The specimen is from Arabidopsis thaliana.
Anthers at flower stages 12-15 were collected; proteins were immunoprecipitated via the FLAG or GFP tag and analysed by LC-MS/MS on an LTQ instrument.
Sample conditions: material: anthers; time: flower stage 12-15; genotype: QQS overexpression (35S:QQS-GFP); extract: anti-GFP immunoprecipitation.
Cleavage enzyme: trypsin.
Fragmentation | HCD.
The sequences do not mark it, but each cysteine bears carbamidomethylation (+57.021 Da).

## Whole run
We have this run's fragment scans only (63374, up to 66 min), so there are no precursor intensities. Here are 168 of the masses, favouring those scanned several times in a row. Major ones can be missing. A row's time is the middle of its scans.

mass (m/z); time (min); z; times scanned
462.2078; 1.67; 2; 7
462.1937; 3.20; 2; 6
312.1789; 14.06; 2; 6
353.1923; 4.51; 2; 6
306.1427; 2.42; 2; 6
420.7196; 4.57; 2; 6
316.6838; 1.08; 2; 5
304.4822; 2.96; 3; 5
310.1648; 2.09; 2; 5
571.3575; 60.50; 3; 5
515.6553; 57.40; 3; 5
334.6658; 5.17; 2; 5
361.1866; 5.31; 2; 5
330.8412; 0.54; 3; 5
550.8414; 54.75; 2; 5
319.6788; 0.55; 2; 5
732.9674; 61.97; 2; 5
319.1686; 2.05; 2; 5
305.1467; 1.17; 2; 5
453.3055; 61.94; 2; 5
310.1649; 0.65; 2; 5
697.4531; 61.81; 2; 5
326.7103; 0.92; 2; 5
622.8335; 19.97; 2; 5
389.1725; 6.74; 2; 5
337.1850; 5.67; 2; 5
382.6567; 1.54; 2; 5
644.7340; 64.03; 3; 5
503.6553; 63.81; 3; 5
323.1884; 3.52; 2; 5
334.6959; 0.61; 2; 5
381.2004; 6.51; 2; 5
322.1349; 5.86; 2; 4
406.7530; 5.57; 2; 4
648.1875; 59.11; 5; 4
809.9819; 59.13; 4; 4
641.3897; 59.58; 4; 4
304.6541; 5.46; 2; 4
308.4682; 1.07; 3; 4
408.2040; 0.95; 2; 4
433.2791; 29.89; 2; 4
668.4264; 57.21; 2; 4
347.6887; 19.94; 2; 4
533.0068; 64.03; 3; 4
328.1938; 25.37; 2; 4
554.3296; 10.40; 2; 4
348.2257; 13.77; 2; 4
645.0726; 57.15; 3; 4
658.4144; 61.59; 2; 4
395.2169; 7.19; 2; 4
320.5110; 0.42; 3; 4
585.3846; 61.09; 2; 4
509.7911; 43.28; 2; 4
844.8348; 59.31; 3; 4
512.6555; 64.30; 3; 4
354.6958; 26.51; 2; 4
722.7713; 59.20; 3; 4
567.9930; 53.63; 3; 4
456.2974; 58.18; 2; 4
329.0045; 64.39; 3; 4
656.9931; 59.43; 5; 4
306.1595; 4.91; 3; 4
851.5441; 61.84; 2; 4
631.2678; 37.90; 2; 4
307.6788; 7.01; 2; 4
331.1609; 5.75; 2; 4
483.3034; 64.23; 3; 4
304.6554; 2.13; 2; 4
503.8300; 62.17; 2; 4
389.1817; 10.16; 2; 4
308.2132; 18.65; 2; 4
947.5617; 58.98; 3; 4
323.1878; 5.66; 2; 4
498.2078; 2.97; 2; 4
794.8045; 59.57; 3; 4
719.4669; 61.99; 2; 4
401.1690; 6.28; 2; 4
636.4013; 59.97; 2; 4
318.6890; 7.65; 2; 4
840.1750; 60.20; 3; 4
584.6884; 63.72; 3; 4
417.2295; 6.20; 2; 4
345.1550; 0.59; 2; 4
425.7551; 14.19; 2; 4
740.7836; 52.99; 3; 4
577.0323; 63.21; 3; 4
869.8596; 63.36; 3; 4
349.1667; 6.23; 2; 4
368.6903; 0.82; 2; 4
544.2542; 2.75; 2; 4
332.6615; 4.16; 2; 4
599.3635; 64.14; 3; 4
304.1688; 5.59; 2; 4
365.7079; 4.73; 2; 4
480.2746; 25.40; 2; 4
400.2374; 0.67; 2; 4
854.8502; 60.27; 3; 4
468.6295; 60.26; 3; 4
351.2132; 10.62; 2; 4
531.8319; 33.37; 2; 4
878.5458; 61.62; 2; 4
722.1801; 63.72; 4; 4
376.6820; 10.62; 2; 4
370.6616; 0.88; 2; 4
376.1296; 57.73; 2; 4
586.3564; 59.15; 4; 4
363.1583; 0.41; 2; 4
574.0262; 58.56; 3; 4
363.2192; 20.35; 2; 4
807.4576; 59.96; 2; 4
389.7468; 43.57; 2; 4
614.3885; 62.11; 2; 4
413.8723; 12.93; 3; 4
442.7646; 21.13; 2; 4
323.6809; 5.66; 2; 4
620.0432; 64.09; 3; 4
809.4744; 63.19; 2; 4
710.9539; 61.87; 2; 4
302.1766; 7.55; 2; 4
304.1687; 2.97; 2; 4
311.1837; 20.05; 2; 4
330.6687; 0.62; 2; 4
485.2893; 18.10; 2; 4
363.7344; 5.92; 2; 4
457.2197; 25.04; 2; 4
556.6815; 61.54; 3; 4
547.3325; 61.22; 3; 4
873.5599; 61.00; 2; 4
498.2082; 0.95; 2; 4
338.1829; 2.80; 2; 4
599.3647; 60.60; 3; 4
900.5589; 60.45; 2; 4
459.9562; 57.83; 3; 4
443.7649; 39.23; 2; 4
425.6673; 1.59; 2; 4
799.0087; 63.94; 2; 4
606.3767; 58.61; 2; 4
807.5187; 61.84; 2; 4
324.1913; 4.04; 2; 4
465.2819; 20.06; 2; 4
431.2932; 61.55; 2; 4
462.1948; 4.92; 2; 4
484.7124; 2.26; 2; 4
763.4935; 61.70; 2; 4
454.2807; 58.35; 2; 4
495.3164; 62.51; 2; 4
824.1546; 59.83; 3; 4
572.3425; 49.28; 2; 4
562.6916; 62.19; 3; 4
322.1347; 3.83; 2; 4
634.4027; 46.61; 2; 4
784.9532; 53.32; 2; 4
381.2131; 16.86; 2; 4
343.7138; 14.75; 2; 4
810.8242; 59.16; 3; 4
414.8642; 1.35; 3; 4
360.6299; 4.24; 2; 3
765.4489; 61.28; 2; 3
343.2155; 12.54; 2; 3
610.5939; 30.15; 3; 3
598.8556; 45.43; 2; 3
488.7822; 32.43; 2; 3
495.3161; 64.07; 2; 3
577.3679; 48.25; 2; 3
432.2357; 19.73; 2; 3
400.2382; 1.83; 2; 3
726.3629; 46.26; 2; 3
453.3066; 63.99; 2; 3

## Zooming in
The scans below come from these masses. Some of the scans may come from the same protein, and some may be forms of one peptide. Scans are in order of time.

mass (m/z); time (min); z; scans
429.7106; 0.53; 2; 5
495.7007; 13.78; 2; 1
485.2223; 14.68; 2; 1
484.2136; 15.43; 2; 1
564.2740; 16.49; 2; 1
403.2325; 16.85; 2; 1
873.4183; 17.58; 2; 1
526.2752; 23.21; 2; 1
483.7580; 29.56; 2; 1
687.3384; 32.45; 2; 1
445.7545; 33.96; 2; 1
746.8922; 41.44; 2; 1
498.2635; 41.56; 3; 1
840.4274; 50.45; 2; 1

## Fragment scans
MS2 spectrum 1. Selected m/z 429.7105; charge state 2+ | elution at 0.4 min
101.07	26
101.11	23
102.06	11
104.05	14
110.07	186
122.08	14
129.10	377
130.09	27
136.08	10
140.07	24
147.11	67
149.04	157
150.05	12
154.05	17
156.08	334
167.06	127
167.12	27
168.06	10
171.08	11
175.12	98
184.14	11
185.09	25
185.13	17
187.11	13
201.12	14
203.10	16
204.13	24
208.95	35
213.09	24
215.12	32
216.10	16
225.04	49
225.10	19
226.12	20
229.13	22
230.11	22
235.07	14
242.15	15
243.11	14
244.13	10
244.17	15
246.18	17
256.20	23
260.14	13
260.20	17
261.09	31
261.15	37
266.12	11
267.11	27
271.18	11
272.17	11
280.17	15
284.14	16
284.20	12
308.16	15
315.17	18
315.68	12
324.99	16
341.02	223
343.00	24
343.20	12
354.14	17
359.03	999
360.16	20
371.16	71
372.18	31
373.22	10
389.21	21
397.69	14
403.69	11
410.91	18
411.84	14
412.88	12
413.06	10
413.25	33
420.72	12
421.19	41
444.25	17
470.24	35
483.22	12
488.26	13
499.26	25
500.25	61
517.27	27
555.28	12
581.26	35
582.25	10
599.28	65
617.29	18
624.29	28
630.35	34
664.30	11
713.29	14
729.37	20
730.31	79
Peptide matches: unidentified

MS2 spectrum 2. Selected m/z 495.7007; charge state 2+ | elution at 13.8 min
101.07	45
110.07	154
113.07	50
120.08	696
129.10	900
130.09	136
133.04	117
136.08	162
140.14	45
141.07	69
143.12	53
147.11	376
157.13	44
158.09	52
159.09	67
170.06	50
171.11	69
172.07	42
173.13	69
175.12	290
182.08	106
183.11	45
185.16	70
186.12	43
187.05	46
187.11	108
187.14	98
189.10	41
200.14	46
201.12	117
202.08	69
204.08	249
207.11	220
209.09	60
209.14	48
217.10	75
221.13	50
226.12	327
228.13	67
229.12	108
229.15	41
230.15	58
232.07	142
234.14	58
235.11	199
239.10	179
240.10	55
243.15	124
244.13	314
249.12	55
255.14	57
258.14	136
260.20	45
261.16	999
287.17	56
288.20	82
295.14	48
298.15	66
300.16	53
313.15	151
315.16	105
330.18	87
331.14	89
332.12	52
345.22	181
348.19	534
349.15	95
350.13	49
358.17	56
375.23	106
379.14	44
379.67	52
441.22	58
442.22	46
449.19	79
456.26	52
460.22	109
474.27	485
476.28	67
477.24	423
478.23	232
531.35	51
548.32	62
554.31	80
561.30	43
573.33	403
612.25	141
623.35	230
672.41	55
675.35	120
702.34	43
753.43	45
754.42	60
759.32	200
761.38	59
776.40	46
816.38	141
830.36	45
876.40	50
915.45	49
Peptide matches:
- CAFYNCR (98%)
Peaks accounted for:
* 120.08 = imm(F)
* 133.04 = a1
* 136.08 = imm(Y)
* 158.09 = y1-NH3
* 175.12 = y1
* 204.08 = a2
* 232.07 = b2
* 379.14 = b3
* 449.19 = y3
* 612.25 = y4
* 759.32 = y5
* 830.36 = y6
Apparently also in the isolation window: TKGEAGTGNVVEAVR, 3+, precursor 496.60. Ions: b2 230.15, b3 287.17, y3 345.22, y4 474.27, y5 573.33, b8 702.34, b9 816.38, b10 915.45

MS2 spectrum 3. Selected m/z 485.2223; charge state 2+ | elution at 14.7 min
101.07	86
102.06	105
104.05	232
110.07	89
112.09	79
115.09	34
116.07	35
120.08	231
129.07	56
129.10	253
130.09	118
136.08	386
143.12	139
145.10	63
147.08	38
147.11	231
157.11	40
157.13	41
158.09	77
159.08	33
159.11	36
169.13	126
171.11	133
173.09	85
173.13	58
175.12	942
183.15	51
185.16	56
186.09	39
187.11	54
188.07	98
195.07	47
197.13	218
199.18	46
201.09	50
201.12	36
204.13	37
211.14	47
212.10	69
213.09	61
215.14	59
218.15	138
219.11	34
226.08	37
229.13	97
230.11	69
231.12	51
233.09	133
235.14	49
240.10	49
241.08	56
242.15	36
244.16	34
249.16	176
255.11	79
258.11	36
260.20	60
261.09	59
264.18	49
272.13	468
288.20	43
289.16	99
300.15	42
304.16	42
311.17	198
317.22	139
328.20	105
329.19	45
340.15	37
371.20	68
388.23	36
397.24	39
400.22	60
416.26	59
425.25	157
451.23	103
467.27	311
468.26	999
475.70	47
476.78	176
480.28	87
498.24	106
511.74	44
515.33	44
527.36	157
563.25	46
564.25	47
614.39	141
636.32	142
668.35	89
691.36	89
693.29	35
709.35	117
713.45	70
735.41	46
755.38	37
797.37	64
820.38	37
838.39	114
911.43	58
Peptide matches:
- MENDYGLK (99%)
Peaks accounted for:
* 102.06 = imm(E)
* 104.05 = imm(M)
* 129.10 = y1-H2O
* 130.09 = y1-NH3
* 136.08 = imm(Y)
* 147.11 = y1
* 233.09 = a2
* 260.20 = y2
* 261.09 = b2
* 317.22 = y3
* 480.28 = y4
* 709.35 = y6
* 820.38 = y7-H2O
* 838.39 = y7

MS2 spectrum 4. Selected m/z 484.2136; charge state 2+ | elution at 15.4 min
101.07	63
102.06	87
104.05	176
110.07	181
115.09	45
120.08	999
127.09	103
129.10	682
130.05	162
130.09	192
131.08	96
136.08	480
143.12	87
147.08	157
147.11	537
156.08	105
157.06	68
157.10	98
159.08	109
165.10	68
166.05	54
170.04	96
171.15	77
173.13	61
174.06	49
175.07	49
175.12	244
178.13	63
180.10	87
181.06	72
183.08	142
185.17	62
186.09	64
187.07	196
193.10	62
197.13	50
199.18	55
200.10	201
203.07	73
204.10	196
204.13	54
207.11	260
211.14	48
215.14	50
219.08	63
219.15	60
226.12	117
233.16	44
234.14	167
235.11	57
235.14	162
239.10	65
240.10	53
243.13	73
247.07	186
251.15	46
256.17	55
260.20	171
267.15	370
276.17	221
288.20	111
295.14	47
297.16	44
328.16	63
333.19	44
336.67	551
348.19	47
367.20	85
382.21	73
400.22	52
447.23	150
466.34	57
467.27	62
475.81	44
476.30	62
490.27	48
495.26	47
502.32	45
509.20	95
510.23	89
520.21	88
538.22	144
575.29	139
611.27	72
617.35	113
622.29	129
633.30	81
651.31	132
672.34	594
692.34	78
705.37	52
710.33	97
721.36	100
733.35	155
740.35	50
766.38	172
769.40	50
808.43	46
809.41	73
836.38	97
Peptide matches:
- MDVLCDSK (90%)
Peaks accounted for:
* 104.05 = imm(M)
* 129.10 = y1-H2O
* 130.09 = y1-NH3
* 147.11 = y1
* 219.08 = a2
* 234.14 = y2
* 247.07 = b2
* 509.20 = y4
* 622.29 = y5
* 721.36 = y6
* 836.38 = y7

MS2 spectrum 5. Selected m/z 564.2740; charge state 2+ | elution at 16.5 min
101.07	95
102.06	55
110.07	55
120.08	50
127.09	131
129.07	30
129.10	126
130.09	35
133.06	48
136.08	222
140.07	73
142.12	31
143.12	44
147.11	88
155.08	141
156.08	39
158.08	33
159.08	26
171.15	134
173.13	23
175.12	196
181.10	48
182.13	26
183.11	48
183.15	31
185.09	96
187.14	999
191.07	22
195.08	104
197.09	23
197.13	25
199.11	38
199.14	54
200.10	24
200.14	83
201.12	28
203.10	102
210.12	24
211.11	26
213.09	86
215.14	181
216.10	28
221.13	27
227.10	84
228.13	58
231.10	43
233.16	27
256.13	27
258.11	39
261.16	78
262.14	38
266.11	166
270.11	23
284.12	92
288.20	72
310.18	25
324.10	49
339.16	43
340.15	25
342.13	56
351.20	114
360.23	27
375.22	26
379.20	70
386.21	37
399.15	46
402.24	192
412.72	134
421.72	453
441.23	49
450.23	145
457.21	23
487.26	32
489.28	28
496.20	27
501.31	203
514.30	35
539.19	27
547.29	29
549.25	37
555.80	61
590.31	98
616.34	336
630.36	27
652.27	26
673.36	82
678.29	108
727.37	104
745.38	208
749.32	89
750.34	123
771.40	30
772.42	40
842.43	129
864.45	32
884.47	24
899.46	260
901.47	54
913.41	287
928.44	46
Peptide matches:
- TIYCTNIDK (99%)
Peaks accounted for:
* 129.10 = y1-H2O
* 130.09 = y1-NH3
* 136.08 = imm(Y)
* 147.11 = y1
* 187.14 = a2
* 197.13 = b2-H2O
* 215.14 = b2
* 262.14 = y2
* 375.22 = y3
* 457.21 = y7++
* 539.19 = int. YCTN
* 590.31 = y5
* 750.34 = y6
* 913.41 = y7

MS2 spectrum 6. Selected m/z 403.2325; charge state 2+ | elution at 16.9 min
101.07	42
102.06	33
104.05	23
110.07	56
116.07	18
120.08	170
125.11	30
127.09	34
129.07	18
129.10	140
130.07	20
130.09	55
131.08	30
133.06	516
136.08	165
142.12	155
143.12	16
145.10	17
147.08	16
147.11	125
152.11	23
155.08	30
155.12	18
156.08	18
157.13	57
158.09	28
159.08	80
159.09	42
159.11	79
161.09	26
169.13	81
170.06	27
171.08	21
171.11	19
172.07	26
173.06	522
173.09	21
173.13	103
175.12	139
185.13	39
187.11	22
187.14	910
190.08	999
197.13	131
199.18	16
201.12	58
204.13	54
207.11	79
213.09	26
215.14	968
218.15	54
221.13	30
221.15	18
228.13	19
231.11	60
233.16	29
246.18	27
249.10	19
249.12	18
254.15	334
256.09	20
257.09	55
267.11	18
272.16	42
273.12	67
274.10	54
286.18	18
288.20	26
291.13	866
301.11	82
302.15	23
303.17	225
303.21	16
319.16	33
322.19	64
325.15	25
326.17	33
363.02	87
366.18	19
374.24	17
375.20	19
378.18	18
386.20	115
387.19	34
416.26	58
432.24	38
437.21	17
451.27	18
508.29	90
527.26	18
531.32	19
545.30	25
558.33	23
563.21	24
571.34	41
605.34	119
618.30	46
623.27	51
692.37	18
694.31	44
Peptide matches:
- LSPGIYR (90%)
Peaks accounted for:
* 136.08 = imm(Y)
* 158.09 = y1-NH3
* 173.13 = a2
* 175.12 = y1
* 201.12 = b2
* 303.17 = y5++
* 451.27 = y3
* 508.29 = y4
* 605.34 = y5
* 692.37 = y6

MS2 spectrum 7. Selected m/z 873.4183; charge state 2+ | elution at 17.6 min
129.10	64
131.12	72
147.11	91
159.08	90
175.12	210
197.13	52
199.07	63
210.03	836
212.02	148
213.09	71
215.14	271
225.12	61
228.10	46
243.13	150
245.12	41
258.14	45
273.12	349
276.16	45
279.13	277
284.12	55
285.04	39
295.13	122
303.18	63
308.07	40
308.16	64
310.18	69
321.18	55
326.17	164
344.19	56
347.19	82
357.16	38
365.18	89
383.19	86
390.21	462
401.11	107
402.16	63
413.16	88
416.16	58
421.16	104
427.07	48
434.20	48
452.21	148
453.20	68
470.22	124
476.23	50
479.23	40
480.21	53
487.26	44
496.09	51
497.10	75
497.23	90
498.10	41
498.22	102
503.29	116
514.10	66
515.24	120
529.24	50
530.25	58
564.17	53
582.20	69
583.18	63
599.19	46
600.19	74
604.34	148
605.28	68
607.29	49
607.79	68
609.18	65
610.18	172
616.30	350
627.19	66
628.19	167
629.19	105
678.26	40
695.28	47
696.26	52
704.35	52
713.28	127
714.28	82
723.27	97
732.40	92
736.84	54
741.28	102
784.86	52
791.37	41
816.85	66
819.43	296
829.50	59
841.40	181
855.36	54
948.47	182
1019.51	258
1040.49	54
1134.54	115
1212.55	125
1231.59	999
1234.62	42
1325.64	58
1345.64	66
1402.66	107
Peptide matches:
- ELTGNPDAESQTISQR (99%)
Peaks accounted for:
* 159.08 = int. TG
* 175.12 = y1
* 213.09 = int. PD
* 215.14 = a2
* 225.12 = b2-H2O
* 243.13 = b2
* 273.12 = int. TGN
* 284.12 = int. PDA
* 303.18 = y2
* 326.17 = b3-H2O
* 383.19 = b4-H2O
* 390.21 = y3
* 413.16 = int. PDAE
* 497.23 = b5-H2O
* 498.22 = b5-NH3
* 503.29 = y4
* 515.24 = b5
* 604.34 = y5
* 607.29 = y11-H2O++
* 607.79 = y11-NH3++
* 616.30 = y11++
* 732.40 = y6
* 819.43 = y7
* 948.47 = y8
* 1019.51 = y9
* 1134.54 = y10
* 1231.59 = y11
* 1345.64 = y12
* 1402.66 = y13
Apparently also in the isolation window: ICM[Oxidation]LGDAQHVEEAEK, 2+, precursor 873.40. Ions: y1 147.11, y2 276.16, y3 347.19, b3 421.16, y4 476.23, y5 605.28, y6 704.35, y7 841.40, y9 1040.49, y11 1212.55, y12 1325.64

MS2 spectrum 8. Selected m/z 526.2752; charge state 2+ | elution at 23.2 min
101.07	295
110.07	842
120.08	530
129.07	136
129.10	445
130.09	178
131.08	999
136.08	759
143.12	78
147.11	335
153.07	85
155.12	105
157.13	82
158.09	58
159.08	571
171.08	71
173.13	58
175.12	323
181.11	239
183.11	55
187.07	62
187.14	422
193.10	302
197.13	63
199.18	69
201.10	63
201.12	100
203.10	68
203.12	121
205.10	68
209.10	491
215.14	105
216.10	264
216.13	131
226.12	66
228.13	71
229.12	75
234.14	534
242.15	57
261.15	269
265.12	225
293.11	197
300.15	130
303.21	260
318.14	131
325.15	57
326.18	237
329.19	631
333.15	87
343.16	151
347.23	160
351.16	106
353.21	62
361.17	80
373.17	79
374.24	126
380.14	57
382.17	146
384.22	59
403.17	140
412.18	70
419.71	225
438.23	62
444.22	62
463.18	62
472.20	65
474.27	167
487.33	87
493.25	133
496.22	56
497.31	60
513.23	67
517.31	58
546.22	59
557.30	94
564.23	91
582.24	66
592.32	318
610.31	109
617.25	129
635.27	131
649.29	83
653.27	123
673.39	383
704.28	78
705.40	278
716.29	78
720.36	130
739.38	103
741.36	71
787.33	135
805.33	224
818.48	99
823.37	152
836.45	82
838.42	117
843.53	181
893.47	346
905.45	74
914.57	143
Peptide matches:
- SAGYGELLNK (99%)
Peaks accounted for:
* 129.10 = y1-H2O
* 130.09 = y1-NH3
* 131.08 = a2
* 136.08 = imm(Y)
* 147.11 = y1
* 159.08 = b2
* 216.10 = b3
* 261.15 = y2
* 300.15 = int. GEL
* 374.24 = y3
* 438.23 = y8-H2O++
* 487.33 = y4
* 673.39 = y6
* 836.45 = y7
* 893.47 = y8
Apparently also in the isolation window: HAGINVLISK, 2+, precursor 526.32. Ions: b2 209.10, y2 234.14, y3 347.23, b5 493.25, b6 592.32, b7 705.40, b8 818.48, y8 843.53, y9 914.57

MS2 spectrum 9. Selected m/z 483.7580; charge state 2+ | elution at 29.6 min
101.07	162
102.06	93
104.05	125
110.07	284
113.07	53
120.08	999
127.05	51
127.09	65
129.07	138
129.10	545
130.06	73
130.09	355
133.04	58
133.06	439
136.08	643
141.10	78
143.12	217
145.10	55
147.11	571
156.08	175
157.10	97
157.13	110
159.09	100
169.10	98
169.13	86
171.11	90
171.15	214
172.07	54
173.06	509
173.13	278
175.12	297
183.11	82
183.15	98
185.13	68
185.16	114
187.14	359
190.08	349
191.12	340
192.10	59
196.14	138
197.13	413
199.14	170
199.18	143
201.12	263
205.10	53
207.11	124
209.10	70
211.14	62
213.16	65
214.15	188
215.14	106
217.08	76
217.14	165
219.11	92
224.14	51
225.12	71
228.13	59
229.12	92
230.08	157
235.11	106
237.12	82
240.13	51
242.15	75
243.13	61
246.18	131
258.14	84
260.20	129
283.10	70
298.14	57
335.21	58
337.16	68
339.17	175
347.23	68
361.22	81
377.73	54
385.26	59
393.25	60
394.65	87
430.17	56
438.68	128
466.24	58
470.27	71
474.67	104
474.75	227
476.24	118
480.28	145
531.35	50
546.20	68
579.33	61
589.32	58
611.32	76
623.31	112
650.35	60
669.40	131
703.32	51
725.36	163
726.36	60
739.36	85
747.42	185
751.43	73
Peptide matches:
- QINMSFVK (99%)
Peaks accounted for:
* 101.07 = a1
* 104.05 = imm(M)
* 120.08 = imm(F)
* 129.10 = y1-H2O
* 130.09 = y1-NH3
* 147.11 = y1
* 214.15 = a2
* 224.14 = b2-H2O
* 225.12 = b2-NH3
* 242.15 = b2
* 246.18 = y2
* 339.17 = b3-NH3
* 393.25 = y3
* 474.75 = prec-H2O++
* 480.28 = y4
* 611.32 = y5
* 703.32 = b6-H2O
* 725.36 = y6

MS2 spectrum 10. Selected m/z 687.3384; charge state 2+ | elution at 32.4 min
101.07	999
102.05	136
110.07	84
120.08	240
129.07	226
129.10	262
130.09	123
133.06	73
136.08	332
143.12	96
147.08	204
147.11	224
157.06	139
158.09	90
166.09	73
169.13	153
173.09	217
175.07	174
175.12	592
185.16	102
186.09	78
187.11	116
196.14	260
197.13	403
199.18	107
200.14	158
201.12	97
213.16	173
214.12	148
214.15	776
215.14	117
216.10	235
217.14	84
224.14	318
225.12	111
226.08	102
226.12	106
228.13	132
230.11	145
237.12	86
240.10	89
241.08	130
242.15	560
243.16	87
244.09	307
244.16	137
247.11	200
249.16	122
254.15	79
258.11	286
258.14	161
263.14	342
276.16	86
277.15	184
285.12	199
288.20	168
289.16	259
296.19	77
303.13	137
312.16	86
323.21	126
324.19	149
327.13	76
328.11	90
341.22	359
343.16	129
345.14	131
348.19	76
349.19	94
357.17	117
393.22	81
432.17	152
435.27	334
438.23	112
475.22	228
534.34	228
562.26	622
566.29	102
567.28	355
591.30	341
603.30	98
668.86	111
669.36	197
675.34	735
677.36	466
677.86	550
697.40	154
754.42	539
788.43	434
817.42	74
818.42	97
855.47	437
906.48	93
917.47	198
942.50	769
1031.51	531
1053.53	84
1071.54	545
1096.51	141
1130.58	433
Peptide matches:
- SSQESTGYVFLR (99%)
Peaks accounted for:
* 101.07 = imm(Q)
* 102.05 = imm(E)
* 120.08 = imm(F)
* 136.08 = imm(Y)
* 147.08 = a2
* 157.06 = b2-H2O
* 158.09 = y1-NH3
* 175.07 = b2
* 175.12 = y1
* 285.12 = b3-H2O
* 288.20 = y2
* 303.13 = b3
* 327.13 = int. SQE-H2O
* 345.14 = int. SQE
* 432.17 = b4
* 435.27 = y3
* 534.34 = y4
* 591.30 = y10-H2O++
* 697.40 = y5
* 754.42 = y6
* 855.47 = y7
* 942.50 = y8
* 1053.53 = y9-H2O
* 1071.54 = y9
Apparently also in the isolation window: QLVNEIISGENR, 2+, precursor 686.36. Ions: b2 242.15, y2 289.16, b3 341.22, y5 562.26, y6 675.34, y7 788.43, y8 917.47, y9 1031.51, y10 1130.58

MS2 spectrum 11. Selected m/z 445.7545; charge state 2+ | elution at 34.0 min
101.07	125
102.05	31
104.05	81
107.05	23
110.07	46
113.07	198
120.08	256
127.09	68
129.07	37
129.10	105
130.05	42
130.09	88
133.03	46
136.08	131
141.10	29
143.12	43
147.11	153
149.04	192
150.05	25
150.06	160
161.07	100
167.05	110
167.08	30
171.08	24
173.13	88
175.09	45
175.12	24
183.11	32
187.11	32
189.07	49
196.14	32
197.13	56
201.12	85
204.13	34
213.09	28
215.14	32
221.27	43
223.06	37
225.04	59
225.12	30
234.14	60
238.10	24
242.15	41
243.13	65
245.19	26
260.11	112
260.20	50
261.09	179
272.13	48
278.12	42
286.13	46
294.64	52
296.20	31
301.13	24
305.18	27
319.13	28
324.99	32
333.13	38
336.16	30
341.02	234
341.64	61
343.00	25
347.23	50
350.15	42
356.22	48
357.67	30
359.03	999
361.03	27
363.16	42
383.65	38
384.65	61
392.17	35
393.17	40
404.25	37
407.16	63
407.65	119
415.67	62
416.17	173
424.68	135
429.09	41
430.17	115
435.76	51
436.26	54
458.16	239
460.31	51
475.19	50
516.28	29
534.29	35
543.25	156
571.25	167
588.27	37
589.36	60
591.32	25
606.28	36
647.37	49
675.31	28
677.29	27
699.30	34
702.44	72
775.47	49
Peptide matches:
- GMLEIISK (90%)
Peaks accounted for:
* 102.05 = imm(E)
* 104.05 = imm(M)
* 129.10 = y1-H2O
* 130.09 = y1-NH3
* 147.11 = y1
* 161.07 = a2
* 189.07 = b2
* 234.14 = y2
* 347.23 = y3
* 460.31 = y4
* 589.36 = y5
* 702.44 = y6

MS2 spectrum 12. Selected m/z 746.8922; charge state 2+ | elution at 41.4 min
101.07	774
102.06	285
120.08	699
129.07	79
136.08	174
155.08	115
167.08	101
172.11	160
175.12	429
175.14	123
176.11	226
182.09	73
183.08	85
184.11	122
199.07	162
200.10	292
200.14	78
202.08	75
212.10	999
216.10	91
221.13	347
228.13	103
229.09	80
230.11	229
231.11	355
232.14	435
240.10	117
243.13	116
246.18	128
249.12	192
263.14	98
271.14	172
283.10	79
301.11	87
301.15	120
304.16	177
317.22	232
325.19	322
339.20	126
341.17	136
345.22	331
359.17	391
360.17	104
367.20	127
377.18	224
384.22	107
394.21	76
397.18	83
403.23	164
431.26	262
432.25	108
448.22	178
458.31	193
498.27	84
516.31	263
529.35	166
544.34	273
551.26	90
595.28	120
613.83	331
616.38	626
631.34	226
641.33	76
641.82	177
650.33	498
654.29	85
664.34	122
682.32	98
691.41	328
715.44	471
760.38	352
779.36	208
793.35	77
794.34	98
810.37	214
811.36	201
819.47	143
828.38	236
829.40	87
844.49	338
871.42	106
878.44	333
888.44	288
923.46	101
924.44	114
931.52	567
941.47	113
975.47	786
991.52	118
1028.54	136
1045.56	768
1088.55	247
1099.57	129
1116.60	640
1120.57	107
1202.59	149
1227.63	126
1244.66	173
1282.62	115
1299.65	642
Peptide matches:
- FTQANSEVSALLGR (99%)
Peaks accounted for:
* 101.07 = imm(Q)
* 102.06 = imm(E)
* 120.08 = imm(F)
* 175.12 = y1
* 221.13 = a2
* 231.11 = b2-H2O
* 232.14 = y2
* 249.12 = b2
* 301.15 = int. TQA
* 345.22 = y3
* 359.17 = b3-H2O
* 377.18 = b3
* 448.22 = b4
* 458.31 = y4
* 529.35 = y5
* 613.83 = y12-H2O++
* 616.38 = y6
* 715.44 = y7
* 844.49 = y8
* 931.52 = y9
* 1028.54 = y10-NH3
* 1045.56 = y10
* 1099.57 = y11-NH3
* 1116.60 = y11
* 1227.63 = y12-NH3
* 1244.66 = y12

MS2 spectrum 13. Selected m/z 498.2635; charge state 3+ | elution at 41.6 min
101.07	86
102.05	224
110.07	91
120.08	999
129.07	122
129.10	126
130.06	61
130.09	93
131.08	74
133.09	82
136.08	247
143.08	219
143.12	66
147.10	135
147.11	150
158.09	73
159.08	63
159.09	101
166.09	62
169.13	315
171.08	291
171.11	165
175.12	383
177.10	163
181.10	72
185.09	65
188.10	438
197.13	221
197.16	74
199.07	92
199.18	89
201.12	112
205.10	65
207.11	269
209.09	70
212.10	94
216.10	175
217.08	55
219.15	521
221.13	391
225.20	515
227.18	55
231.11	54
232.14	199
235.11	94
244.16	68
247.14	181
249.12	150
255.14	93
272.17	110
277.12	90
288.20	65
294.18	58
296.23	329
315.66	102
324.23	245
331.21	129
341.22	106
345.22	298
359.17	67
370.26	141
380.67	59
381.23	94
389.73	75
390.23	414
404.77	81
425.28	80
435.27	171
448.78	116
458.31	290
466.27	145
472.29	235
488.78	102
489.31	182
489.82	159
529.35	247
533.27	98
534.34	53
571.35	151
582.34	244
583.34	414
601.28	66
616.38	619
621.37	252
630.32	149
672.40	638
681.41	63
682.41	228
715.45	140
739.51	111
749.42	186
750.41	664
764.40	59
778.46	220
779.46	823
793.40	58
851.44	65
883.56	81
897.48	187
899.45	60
Same neutral mass as scan 12, at another charge and at about the same time. Shared peaks include that scan's b2, y1, y2, y3, y4, y5, y6 and y7.
Peptide matches:
- FTQANSEVSALLGR (99%)
Peaks accounted for:
* 101.07 = imm(Q)
* 102.05 = imm(E)
* 120.08 = imm(F)
* 158.09 = y1-NH3
* 175.12 = y1
* 221.13 = a2
* 231.11 = b2-H2O
* 232.14 = y2
* 249.12 = b2
* 345.22 = y3
* 359.17 = b3-H2O
* 458.31 = y4
* 466.27 = y9++
* 529.35 = y5
* 616.38 = y6
* 715.45 = y7

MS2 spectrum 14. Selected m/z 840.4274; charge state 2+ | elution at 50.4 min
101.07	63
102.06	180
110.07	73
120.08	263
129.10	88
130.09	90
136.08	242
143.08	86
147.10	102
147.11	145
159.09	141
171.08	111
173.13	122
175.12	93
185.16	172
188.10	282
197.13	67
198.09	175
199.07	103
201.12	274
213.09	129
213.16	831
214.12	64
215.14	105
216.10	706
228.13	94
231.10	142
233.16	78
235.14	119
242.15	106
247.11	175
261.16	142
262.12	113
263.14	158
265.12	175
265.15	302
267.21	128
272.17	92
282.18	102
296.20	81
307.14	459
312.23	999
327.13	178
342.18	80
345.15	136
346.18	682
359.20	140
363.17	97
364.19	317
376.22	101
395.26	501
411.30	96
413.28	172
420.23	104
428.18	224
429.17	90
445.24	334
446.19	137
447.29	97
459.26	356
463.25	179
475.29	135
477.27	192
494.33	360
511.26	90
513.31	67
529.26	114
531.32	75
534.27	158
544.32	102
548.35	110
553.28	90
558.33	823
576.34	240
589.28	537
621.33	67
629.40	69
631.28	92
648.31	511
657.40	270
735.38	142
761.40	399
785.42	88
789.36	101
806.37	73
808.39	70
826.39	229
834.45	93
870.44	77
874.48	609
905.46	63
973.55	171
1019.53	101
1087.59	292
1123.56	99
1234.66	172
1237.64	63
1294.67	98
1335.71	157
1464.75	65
Peptide matches:
- NTETFNVLINNLCK (99%)
Peaks accounted for:
* 102.06 = imm(E)
* 120.08 = imm(F)
* 129.10 = y1-H2O
* 130.09 = y1-NH3
* 147.11 = y1
* 188.10 = a2
* 198.09 = b2-H2O
* 199.07 = b2-NH3
* 216.10 = b2
* 307.14 = y2
* 327.13 = b3-H2O
* 342.18 = int. INN
* 363.17 = int. TFN
* 420.23 = y3
* 428.18 = b4-H2O
* 429.17 = b4-NH3
* 446.19 = b4
* 534.27 = y4
* 631.28 = y5-NH3
* 648.31 = y5
* 761.40 = y6
* 806.37 = b7
* 874.48 = y7
* 973.55 = y8
* 1087.59 = y9
* 1234.66 = y10
* 1335.71 = y11
* 1464.75 = y12

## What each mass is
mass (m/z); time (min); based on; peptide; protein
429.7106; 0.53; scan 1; no label; -
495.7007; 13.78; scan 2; CAFYNCR; PME31
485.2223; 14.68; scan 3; MENDYGLK; PNM1
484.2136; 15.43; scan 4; MDVLCDSK; ASD1
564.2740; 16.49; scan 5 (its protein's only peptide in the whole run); TIYCTNIDK; CID11 (or a close relative) (rests on one peptide)
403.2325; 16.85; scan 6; LSPGIYR; PME31
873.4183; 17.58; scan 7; ELTGNPDAESQTISQR; PNM1
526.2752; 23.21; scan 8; SAGYGELLNK; PNM1
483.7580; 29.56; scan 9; QINMSFVK; PNM1
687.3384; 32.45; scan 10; SSQESTGYVFLR; PME31
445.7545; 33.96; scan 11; GMLEIISK; PNM1
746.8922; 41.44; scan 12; FTQANSEVSALLGR; At5g08670 (or a close relative)
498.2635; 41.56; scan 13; FTQANSEVSALLGR; At5g08670 (or a close relative)
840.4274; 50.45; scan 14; NTETFNVLINNLCK; PNM1

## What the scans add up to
- Scans 2, 6 and 10: 3 peptides of Pectinesterase 31 (PME31, Q9LVQ0). These scans cover residues 39-45, 132-138 and 195-206 of its 317 residues.
- Scans 3, 7, 8, 9, 11 and 14: 6 peptides of Small ribosomal subunit protein mL104 (rPPR9) (PNM1, Q9FME4). These scans cover residues 82-97, 161-168, 201-208, 321-334, 385-394 and 504-511 of its 521 residues.